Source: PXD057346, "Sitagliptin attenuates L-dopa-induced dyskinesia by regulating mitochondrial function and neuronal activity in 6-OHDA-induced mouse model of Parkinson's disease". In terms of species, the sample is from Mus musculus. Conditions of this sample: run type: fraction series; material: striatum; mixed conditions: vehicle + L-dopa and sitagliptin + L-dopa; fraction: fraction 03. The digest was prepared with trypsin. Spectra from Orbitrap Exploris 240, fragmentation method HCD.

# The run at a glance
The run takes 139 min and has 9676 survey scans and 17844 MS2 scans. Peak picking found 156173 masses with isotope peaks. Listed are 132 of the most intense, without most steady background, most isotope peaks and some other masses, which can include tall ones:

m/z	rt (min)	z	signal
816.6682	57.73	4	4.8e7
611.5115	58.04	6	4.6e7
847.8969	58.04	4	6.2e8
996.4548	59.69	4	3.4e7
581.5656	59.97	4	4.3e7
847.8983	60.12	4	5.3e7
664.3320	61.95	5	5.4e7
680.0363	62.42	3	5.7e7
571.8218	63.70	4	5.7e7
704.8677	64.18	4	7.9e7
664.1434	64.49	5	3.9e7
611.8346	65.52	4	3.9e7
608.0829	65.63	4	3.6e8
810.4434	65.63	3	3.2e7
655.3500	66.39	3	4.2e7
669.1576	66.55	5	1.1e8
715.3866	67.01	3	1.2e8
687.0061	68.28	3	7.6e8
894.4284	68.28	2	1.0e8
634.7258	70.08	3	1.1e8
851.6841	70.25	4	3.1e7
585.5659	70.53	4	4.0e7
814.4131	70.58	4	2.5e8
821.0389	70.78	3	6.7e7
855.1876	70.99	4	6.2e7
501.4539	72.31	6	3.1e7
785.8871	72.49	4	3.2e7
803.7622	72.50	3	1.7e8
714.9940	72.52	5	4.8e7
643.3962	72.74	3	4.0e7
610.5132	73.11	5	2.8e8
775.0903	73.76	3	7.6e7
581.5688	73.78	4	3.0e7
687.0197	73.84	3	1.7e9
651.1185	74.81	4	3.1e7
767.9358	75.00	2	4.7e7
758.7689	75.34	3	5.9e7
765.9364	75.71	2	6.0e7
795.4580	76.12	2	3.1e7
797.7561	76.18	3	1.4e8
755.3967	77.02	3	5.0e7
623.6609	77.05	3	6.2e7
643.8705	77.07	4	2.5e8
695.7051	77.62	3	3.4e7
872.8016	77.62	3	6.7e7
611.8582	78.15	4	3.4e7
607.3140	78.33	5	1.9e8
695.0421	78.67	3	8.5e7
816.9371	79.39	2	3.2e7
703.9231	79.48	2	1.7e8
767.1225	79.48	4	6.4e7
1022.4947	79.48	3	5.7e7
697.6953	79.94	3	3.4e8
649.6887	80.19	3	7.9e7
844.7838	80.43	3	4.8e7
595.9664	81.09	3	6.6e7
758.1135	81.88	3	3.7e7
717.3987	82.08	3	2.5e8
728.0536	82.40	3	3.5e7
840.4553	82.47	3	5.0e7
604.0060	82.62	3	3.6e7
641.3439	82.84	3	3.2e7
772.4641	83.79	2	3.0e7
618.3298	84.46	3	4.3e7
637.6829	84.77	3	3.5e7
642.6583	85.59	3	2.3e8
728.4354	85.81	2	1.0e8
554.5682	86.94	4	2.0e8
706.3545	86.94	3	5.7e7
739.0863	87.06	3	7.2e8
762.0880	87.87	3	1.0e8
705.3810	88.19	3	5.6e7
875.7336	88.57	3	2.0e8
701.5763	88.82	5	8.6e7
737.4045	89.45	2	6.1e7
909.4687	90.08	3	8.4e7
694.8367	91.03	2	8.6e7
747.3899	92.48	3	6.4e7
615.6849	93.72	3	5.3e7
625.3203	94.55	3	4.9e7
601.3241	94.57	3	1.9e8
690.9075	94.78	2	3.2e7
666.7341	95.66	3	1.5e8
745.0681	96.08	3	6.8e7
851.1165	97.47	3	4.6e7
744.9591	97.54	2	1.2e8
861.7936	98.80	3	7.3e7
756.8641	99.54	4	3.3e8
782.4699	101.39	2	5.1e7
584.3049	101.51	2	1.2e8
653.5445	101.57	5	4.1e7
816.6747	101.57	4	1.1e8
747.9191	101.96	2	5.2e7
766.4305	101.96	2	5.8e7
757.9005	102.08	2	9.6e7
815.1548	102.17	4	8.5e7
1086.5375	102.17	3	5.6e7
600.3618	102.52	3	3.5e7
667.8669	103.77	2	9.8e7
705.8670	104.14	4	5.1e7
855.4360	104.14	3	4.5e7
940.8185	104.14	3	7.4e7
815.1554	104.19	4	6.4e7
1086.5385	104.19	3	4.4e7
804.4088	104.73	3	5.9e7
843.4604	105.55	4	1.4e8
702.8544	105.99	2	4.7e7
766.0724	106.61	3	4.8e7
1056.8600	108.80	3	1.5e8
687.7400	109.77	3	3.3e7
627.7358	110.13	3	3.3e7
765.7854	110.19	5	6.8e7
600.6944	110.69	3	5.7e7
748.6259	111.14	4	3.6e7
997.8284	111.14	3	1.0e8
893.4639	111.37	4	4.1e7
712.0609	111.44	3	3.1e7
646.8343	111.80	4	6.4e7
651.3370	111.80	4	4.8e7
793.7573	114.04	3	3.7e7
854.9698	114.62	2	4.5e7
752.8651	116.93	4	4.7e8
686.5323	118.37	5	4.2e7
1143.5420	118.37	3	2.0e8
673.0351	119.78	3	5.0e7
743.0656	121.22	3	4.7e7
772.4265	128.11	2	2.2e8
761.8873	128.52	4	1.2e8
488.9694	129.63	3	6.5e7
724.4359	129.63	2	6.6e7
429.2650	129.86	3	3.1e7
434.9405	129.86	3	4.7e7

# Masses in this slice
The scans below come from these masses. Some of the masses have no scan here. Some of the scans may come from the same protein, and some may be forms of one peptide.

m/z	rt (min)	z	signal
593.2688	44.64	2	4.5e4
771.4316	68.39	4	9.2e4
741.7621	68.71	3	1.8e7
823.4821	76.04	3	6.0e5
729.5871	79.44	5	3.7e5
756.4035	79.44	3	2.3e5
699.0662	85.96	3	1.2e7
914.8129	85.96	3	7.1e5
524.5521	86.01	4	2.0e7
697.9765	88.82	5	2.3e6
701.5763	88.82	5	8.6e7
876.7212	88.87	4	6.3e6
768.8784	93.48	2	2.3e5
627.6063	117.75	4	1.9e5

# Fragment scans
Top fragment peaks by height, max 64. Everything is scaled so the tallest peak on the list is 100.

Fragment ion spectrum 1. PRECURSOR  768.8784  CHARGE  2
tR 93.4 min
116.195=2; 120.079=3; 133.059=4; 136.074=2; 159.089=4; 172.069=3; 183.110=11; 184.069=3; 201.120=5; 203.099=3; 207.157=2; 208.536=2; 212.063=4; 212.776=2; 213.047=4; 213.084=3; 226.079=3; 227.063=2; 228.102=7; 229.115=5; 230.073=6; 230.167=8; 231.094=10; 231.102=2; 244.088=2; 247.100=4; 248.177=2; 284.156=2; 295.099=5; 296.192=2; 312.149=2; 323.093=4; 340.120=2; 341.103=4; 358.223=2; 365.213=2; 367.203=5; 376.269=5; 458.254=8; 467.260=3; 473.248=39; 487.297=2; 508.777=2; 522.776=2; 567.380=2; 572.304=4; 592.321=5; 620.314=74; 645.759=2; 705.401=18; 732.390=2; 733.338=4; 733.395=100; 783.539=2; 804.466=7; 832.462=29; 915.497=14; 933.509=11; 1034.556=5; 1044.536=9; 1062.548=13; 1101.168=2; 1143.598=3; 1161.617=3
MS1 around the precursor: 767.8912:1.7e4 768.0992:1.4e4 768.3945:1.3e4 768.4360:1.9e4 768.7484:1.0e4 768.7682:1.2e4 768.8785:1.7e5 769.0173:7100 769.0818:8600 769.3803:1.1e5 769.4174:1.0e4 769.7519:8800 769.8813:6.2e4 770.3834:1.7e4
Peak identities: 133.059 [y2 +GG], 247.100 [y3 +N], 358.223 [b2 +(+229.16)-GA], 473.248 [b3 +D], 620.314 [b4 +F], 733.395 [b5 +L], 832.462 [b6 +V], 933.509 [b7 +T], 1062.548 [b8 +E], 1161.617 [b9 +V], 230.073 [y3-NH3], 915.497 [b7-H2O], 1044.536 [b8-H2O], 1143.598 [b9-H2O], 592.321 [a4], 705.401 [a5], 804.466 [a6], 1034.556 [a8], 172.069 [NG internal], 183.110 [VT-H2O internal], 201.120 [VT internal], 203.099 [TE-CO internal], 213.084 [TE-H2O internal], 226.079 [EN-H2O internal], 229.115 [EV internal], 231.094 [TE internal], 244.088 [EN internal], 120.079 [immonium F], 230.167 [intact tag]
Best match: (+229.16)-GADFLVTEVENGG 99%
Protein: Pyruvate kinase PKM (Pkm, P52480)

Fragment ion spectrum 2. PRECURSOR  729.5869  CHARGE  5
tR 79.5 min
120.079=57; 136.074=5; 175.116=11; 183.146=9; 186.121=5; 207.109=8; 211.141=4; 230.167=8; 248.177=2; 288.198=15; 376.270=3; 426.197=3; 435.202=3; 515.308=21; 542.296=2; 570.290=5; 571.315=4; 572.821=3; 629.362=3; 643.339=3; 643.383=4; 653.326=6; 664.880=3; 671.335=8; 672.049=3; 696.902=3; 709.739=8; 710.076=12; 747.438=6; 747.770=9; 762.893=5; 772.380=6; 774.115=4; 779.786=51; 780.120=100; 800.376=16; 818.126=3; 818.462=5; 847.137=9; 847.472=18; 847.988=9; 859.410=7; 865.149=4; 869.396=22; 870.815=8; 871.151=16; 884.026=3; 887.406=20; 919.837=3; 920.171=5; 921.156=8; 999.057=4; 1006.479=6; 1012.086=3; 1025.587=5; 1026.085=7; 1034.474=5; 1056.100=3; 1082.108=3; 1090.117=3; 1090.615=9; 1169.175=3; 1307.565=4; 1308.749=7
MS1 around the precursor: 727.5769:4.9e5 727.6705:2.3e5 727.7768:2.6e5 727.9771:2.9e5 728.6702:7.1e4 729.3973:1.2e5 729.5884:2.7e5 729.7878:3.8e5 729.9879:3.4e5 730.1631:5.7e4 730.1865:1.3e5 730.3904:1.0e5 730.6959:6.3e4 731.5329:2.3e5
Peak identities: 175.116 [y1 +R], 288.198 [y2 +I], 571.315 [y5 +GPE], 515.308 [y7^2 +TK(+229.16)], 572.821 [y8^2 +D], 629.362 [y9^2 +L], 664.880 [y10^2 +A], 847.988 [y14^2], 672.049 [y16^3 +YR], 709.739 [y17^3 +L], 747.438 [y18^3 +I], 1169.175 [y19^2 +P], 779.786 [y19^3], 818.126 [y20^3 +D], 847.137 [y21^3 +S], 870.815 [y22^3 +A], 919.837 [y23^3 +F], 570.290 [b5], 671.335 [b6 +T], 800.376 [b7 +E], 887.406 [b8 +S], 1034.474 [b9 +F], 1307.565 [b12 +ASD], 999.057 [y16-NH3^2], 653.326 [b6-H2O], 869.396 [b8-H2O], 435.202 [b8-H2O^2], 186.121 [a2], 542.296 [a5], 643.339 [a6], 772.380 [a7], 859.410 [a8], 1006.479 [a9], 183.146 [PI-CO internal], 211.141 [PI internal], 643.383 [PILYR internal], 120.079 [immonium F], 136.074 [immonium Y], 230.167 [intact tag], 710.076 [y17^3+i], 747.770 [y18^3+i], 780.120 [y19^3+i], 818.462 [y20^3+i], 847.472 [y21^3+i], 871.151 [y22^3+i], 920.171 [y23^3+i]
Best match: NVREATESFASDPILYRPVAVALDTK(+229.16)GPEIR 99%
Protein: Pyruvate kinase PKM (Pkm, P52480)

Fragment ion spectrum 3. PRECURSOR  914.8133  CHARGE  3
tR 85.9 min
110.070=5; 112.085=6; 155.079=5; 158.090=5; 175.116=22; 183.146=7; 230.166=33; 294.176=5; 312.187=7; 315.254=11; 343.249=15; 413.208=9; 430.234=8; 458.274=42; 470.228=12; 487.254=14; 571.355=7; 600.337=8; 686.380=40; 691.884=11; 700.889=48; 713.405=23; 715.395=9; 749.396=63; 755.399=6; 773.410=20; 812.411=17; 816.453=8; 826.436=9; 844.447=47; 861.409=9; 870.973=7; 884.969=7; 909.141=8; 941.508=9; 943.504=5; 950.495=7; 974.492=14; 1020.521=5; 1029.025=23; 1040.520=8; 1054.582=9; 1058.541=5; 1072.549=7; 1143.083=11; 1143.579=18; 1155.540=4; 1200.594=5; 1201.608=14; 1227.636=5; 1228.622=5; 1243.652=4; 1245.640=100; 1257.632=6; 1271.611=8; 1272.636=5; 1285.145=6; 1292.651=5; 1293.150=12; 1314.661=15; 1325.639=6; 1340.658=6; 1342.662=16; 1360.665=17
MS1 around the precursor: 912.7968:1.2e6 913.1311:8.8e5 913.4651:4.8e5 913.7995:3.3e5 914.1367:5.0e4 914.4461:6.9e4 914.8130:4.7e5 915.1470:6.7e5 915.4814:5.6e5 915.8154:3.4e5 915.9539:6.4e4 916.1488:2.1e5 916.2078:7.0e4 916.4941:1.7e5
Peak identities: 175.116 [y1 +R], 430.234 [y4 +PAS], 487.254 [y5 +G], 600.337 [y6 +I], 861.409 [y8 +C(+57.02)T], 974.492 [y9 +I], 1245.640 [y12 +TGI], 1360.665 [y13 +N(+0.98)], 1029.025 [y20^2], 1143.083 [y22^2 +ID], 1200.594 [y23^2 +D], 343.249 [b1 +(+229.16)-L], 458.274 [b2 +D], 571.355 [b3 +I], 686.380 [b4 +D], 773.410 [b5 +S], 844.447 [b6 +A], 1054.582 [b8 +PI], 691.884 [b11^2 +TAR], 749.396 [b12^2 +N(+0.98)], 884.969 [b15^2 +TGI], 158.090 [y1-NH3], 413.208 [y4-NH3], 470.228 [y5-NH3], 1227.636 [y12-H2O], 1228.622 [y12-NH3], 1342.662 [y13-H2O], 1020.521 [y20-NH3^2], 755.399 [b5-H2O], 826.436 [b6-H2O], 315.254 [a1], 816.453 [a6], 909.141 [p-NH3^3], 155.079 [GP internal], 294.176 [PIT-H2O internal], 312.187 [PIT internal], 112.085 [immonium R-NH3], 230.166 [intact tag], 1143.579 [y22^2+i]
Best match: (+229.16)-LDIDSAPITARN(+0.98)TGIIC(+57.02)TIGPASR 99%
Protein: Pyruvate kinase PKM (Pkm, P52480)

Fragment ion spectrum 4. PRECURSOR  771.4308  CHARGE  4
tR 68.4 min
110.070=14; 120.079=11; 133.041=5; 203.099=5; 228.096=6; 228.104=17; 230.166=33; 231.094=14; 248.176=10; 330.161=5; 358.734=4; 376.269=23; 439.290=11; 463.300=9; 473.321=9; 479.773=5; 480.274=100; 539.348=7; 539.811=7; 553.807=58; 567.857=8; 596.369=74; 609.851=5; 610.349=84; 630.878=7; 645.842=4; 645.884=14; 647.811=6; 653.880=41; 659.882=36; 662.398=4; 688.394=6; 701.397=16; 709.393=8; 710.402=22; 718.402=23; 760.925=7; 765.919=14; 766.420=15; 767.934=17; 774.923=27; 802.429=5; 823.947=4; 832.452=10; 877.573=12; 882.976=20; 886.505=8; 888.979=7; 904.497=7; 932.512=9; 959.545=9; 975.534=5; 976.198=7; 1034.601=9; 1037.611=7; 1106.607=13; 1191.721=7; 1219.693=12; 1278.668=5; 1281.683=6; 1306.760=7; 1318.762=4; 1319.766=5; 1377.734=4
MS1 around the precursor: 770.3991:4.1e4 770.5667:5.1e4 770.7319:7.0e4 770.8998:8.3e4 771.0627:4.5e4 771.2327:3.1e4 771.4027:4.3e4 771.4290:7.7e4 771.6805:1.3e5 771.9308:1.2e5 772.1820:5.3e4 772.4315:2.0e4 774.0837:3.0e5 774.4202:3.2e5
Peak identities: 376.269 [y1 +K(+229.16)], 877.573 [y4 +GSK(+229.16)], 439.290 [y4^2], 539.348 [y6^2 +SL], 567.857 [y7^2 +G], 1191.721 [y8 +G], 596.369 [y8^2], 1306.760 [y9 +N(+0.98)], 653.880 [y9^2], 718.402 [y10^2 +E], 767.934 [y11^2 +V], 832.452 [y12^2 +E], 882.976 [y13^2 +T], 932.512 [y14^2 +V], 358.734 [b2^2 +(+229.16)-EK(+229.16)], 959.545 [b5 +GAD], 480.274 [b5^2], 1106.607 [b6 +F], 553.807 [b6^2], 1219.693 [b7 +L], 610.349 [b7^2], 1318.762 [b8 +V], 659.882 [b8^2], 710.402 [b9^2 +T], 774.923 [b10^2 +E], 888.979 [b12^2 +VE], 709.393 [y10-H2O^2], 823.947 [y12-NH3^2], 701.397 [b9-H2O^2], 765.919 [b10-H2O^2], 766.420 [b10-NH3^2], 203.099 [TE-CO internal], 231.094 [TE internal], 330.161 [VTE internal], 120.079 [immonium F], 230.166 [intact tag], 1319.766 [b8+i]
Best match: (+229.16)-EK(+229.16)GADFLVTEVEN(+0.98)GGSLGSK(+229.16)K(+229.16) 99%
Protein: Pyruvate kinase PKM (Pkm, P52480)

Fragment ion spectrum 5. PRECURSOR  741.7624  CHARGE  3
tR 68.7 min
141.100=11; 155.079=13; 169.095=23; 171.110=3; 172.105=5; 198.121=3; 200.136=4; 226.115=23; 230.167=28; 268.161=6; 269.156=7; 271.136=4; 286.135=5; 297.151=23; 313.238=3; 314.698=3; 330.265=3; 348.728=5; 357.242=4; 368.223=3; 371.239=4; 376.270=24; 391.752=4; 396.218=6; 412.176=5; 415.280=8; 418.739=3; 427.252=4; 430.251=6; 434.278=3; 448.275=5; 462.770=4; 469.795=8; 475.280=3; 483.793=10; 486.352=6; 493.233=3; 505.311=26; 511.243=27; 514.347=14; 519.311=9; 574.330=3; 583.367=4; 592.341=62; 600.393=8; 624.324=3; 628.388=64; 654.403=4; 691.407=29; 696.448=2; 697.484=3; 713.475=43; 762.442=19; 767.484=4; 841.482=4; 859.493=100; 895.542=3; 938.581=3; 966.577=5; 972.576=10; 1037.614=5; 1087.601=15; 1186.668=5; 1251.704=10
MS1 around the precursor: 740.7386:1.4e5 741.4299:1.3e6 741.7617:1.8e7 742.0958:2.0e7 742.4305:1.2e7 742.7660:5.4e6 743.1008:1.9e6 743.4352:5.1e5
Peak identities: 376.270 [y1 +K(+229.16)], 505.311 [y2 +E], 592.341 [y3 +S], 691.407 [y4 +V], 762.442 [y5 +A], 859.493 [y6 +P], 430.251 [y6^2], 972.576 [y7 +L], 1087.601 [y8 +D], 1186.668 [y9 +V], 415.280 [b2 +K(+229.16)G], 514.347 [b3 +V], 628.388 [b4 +N], 314.698 [b4^2], 371.239 [b5^2 +L], 895.542 [b7 +PG], 448.275 [b7^2], 966.577 [b8 +A], 483.793 [b8^2], 1037.614 [b9 +A], 519.311 [b9^2], 1251.704 [b11 +VD], 574.330 [y3-H2O], 841.482 [y6-H2O], 475.280 [b8-NH3^2], 330.265 [a1], 486.352 [a3], 600.393 [a4], 938.581 [a8], 141.100 [PA-CO internal], 155.079 [PG internal], 169.095 [PA internal], 171.110 [AV internal], 226.115 [PGA internal], 268.161 [LPG internal], 271.136 [GVN internal], 286.135 [AVD internal], 297.151 [PGAA internal], 396.218 [PGAAV internal], 511.243 [PGAAVD internal], 230.167 [intact tag]
Best match: K(+229.16)GVNLPGAAVDLPAVSEK(+229.16) 95%
Protein: Pyruvate kinase PKM (Pkm, P52480)

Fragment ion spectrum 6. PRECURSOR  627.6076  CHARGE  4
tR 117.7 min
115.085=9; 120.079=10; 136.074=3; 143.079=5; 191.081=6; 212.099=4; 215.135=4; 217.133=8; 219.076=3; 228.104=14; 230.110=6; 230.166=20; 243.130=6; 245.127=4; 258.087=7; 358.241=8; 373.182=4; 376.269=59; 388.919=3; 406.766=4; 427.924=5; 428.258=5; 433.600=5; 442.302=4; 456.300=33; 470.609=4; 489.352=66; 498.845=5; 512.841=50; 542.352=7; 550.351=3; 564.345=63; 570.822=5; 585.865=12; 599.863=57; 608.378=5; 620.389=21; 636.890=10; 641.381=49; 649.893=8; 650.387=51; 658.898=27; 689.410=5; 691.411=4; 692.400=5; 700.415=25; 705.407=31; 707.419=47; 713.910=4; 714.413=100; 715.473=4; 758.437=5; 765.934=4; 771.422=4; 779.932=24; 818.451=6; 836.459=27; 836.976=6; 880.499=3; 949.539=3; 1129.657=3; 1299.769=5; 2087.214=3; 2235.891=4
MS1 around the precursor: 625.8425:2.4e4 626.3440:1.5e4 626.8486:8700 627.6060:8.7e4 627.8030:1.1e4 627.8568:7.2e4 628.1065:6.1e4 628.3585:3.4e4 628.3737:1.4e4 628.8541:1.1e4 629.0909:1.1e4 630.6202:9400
Peak identities: 376.269 [y1 +K(+229.16)], 489.352 [y2 +I], 620.389 [y3 +M], 707.419 [y4 +S], 836.459 [y5 +E], 949.539 [y6 +L], 715.473 [b3 +(+229.16)-AGK(+229.16)], 358.241 [b3^2], 406.766 [b4^2 +P], 456.300 [b5^2 +V], 512.841 [b6^2 +I], 564.345 [b7^2 +C], 599.863 [b8^2 +A], 1299.769 [b9 +T], 650.387 [b9^2], 714.413 [b10^2 +Q], 779.932 [b11^2 +M], 689.410 [y4-H2O], 818.451 [y5-H2O], 641.381 [b9-H2O^2], 705.407 [b10-H2O^2], 771.422 [b11-NH3^2], 191.081 [SM-CO internal], 212.099 [TQ-H2O internal], 215.135 [LE-CO internal], 217.133 [ML-CO internal], 219.076 [SM internal], 230.110 [TQ internal], 243.130 [LE internal], 245.127 [ML internal], 373.182 [QML internal], 230.166 [intact tag]
Best match: (+229.16)-AGK(+229.16)PVICATQMLESMIK(+229.16) 99%
Protein: Pyruvate kinase PKM (Pkm, P52480)

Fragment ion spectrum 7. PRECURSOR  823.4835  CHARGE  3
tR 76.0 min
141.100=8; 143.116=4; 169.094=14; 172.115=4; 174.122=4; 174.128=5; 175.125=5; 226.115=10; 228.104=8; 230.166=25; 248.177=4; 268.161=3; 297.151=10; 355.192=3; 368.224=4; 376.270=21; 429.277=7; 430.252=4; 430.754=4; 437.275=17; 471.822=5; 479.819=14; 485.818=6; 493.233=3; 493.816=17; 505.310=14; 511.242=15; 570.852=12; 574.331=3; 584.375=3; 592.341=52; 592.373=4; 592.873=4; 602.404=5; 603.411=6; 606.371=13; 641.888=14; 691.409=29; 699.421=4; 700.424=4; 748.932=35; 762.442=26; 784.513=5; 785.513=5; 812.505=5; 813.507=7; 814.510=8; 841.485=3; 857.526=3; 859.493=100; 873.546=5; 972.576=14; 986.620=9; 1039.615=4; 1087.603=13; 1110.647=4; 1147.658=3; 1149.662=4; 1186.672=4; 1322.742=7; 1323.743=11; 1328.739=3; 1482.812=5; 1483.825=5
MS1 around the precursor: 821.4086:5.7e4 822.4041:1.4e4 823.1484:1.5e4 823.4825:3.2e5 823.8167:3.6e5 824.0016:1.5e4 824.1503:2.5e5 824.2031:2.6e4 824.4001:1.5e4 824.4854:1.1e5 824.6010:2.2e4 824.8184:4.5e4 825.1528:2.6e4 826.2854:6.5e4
Peak identities: no ion series assigned
Best match: not identified

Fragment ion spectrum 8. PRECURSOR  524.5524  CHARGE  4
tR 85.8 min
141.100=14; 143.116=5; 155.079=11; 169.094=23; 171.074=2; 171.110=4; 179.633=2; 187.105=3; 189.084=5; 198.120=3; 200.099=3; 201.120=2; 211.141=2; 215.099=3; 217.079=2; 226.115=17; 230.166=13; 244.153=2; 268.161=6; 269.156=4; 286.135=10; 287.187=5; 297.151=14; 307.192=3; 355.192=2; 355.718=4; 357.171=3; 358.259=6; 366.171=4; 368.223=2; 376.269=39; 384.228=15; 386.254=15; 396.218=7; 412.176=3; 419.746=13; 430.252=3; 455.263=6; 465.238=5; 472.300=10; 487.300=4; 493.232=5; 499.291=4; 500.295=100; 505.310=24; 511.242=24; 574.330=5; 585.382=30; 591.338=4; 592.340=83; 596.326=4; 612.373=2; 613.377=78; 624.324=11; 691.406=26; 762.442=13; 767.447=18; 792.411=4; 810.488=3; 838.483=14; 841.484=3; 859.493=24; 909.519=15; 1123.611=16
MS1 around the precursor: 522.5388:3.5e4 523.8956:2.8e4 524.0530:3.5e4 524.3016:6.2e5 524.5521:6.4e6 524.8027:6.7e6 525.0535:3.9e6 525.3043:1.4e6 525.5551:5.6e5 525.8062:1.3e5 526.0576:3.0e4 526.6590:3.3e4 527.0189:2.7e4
Relative to scan 5, the neutral mass is about 128.08 Da lighter. Shared peaks include that scan's y1, y2, y3, y4, y5, y6 and y6^2. Shifted by that mass: that scan's b2 to 287.187 (b1 here), b3 to 386.254 (b2 here), b4 to 500.295 (b3 here), b7 to 767.447 (b6 here), b8 to 838.483 (b7 here).
Peak identities: 376.269 [y1 +K(+229.16)], 505.310 [y2 +E], 592.340 [y3 +S], 691.406 [y4 +V], 762.442 [y5 +A], 859.493 [y6 +P], 430.252 [y6^2], 287.187 [b1 +(+229.16)-G], 386.254 [b2 +V], 500.295 [b3 +N], 613.377 [b4 +L], 767.447 [b6 +PG], 838.483 [b7 +A], 909.519 [b8 +A], 1123.611 [b10 +VD], 487.300 [y2-H2O], 244.153 [y2-H2O^2], 574.330 [y3-H2O], 841.484 [y6-H2O], 358.259 [a2], 472.300 [a3], 585.382 [a4], 810.488 [a7], 141.100 [PA-CO internal], 143.116 [AV-CO internal], 155.079 [PG internal], 169.094 [PA internal], 171.110 [AV internal], 187.105 [VS internal], 189.084 [SE-CO internal], 200.099 [GAA internal], 211.141 [LP internal], 215.099 [VD internal], 217.079 [SE internal], 226.115 [PGA internal], 268.161 [LPG internal], 286.135 [AVD internal], 297.151 [PGAA internal], 355.192 [PAVS internal], 357.171 [AAVD internal], 396.218 [PGAAV internal], 511.242 [PGAAVD internal], 230.166 [intact tag]
Best match: (+229.16)-GVNLPGAAVDLPAVSEK(+229.16) 99%
Protein: Pyruvate kinase PKM (Pkm, P52480)

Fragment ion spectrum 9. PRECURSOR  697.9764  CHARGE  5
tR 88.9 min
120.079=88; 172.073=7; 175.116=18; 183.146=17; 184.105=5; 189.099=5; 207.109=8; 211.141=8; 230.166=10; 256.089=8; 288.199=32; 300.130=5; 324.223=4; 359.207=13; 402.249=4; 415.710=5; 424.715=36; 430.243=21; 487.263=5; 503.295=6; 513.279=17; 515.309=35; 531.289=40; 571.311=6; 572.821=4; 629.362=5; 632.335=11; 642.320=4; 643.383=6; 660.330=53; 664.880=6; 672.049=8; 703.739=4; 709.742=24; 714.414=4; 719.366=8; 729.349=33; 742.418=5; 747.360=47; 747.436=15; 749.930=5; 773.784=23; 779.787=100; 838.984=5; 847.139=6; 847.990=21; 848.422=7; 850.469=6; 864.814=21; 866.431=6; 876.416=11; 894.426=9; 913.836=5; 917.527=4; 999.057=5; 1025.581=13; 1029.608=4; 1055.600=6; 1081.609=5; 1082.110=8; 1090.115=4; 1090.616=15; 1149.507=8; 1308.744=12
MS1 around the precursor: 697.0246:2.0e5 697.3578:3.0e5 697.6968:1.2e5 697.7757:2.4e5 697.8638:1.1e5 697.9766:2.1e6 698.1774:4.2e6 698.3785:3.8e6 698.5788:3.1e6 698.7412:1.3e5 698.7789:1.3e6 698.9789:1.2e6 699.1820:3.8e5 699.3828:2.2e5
Peak identities: no ion series assigned
Best match: none found

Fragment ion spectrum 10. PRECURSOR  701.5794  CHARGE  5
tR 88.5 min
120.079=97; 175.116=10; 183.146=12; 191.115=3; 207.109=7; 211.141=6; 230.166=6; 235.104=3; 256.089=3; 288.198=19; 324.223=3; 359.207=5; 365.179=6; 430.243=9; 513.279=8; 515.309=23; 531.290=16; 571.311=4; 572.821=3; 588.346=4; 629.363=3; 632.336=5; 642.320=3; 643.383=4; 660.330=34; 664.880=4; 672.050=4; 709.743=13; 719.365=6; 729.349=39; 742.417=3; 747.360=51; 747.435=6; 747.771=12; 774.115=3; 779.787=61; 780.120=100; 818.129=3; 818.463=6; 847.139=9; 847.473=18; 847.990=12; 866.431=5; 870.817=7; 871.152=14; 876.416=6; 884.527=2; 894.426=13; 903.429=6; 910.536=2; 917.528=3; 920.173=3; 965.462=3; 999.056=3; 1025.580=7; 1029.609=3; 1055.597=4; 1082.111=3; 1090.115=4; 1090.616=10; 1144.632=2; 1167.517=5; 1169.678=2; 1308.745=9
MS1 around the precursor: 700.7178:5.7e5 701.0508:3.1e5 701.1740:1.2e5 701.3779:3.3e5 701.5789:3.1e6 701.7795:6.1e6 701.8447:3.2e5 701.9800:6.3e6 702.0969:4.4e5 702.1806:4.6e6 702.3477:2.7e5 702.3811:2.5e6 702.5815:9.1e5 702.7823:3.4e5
Relative to scan 2, the neutral mass is about 140.04 Da lighter. Shared peaks include that scan's y14^2, y16^3, y17^3, y18^3, y19^3, y20^3, y21^3 and y22^3. Shifted by that mass: that scan's b5 to 430.243 (b2 here), b6 to 531.290 (b3 here), b7 to 660.330 (b4 here), b8 to 747.360 (b5 here), b9 to 894.426 (b6 here).
Peak identities: 175.116 [y1 +R], 288.198 [y2 +I], 571.311 [y5 +GPE], 1029.609 [y7 +TK(+229.16)], 515.309 [y7^2], 1144.632 [y8 +D], 572.821 [y8^2], 629.363 [y9^2 +L], 664.880 [y10^2 +A], 847.990 [y14^2], 672.050 [y16^3 +YR], 709.743 [y17^3 +L], 747.435 [y18^3 +I], 779.787 [y19^3 +P], 818.129 [y20^3 +D], 847.139 [y21^3 +S], 870.817 [y22^3 +A], 359.207 [b1 +(+229.16)-E], 430.243 [b2 +A], 531.290 [b3 +T], 660.330 [b4 +E], 747.360 [b5 +S], 894.426 [b6 +F], 965.462 [b7 +A], 1167.517 [b9 +SD], 917.528 [y15-NH3^2], 999.056 [y16-NH3^2], 1055.597 [y17-NH3^2], 513.279 [b3-H2O], 642.320 [b4-H2O], 729.349 [b5-H2O], 876.416 [b6-H2O], 632.336 [a4], 719.365 [a5], 866.431 [a6], 183.146 [PI-CO internal], 207.109 [SF-CO internal], 211.141 [PI internal], 235.104 [SF internal], 324.223 [PIL internal], 643.383 [PILYR internal], 120.079 [immonium F], 230.166 [intact tag], 747.771 [y18^3+i], 780.120 [y19^3+i], 818.463 [y20^3+i], 847.473 [y21^3+i], 871.152 [y22^3+i]
Best match: (+229.16)-EATESFASDPILYRPVAVALDTK(+229.16)GPEIR 99%
Protein: Pyruvate kinase PKM (Pkm, P52480)

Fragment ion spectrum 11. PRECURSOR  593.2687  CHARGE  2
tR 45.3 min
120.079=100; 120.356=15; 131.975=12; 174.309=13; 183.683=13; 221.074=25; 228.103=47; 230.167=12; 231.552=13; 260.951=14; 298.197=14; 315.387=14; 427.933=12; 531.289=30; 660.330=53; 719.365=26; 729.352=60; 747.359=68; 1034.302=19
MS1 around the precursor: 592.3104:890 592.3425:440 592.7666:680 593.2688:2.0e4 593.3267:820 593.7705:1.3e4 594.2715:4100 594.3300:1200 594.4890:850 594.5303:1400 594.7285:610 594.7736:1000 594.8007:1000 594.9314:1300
Relative to scan 10, the neutral mass is about 2318.34 Da lighter. Recurring here: that scan's b3, b4 and b5.
Peak identities: 221.074 [y2 +SD], 531.289 [b3 +(+229.16)-EAT], 660.330 [b4 +E], 747.359 [b5 +S], 729.352 [b5-H2O], 120.079 [immonium F]
Best match: (+229.16)-EATESFASD 95%
Protein: Pyruvate kinase PKM (Pkm, P52480)

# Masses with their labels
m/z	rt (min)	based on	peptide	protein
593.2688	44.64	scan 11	(+229.16)-EATESFASD	Pkm
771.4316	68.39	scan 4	(+229.16)-EK(+229.16)GADFLVTEVEN(+0.98)GGSLGSK(+229.16)K(+229.16)	Pkm
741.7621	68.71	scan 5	K(+229.16)GVNLPGAAVDLPAVSEK(+229.16)	Pkm
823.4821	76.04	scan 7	no label	-
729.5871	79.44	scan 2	NVREATESFASDPILYRPVAVALDTK(+229.16)GPEIR	Pkm
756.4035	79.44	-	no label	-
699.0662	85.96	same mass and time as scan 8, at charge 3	(+229.16)-GVNLPGAAVDLPAVSEK(+229.16)	Pkm
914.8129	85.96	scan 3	(+229.16)-LDIDSAPITARN(+0.98)TGIIC(+57.02)TIGPASR	Pkm
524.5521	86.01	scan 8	(+229.16)-GVNLPGAAVDLPAVSEK(+229.16)	Pkm
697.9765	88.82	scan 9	no label	-
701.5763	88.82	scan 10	(+229.16)-EATESFASDPILYRPVAVALDTK(+229.16)GPEIR	Pkm
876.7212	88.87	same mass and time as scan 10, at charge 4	(+229.16)-EATESFASDPILYRPVAVALDTK(+229.16)GPEIR	Pkm
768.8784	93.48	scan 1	(+229.16)-GADFLVTEVENGG	Pkm
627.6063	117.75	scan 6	(+229.16)-AGK(+229.16)PVICATQMLESMIK(+229.16)	Pkm

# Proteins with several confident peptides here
- Scans 1, 2, 3, 4, 5, 6, 8, 10 and 11: 9 peptides of Pyruvate kinase PKM (Pkm, P52480). These scans cover residues 33-56, 90-120, 187-224 and 320-336 of its 531 residues.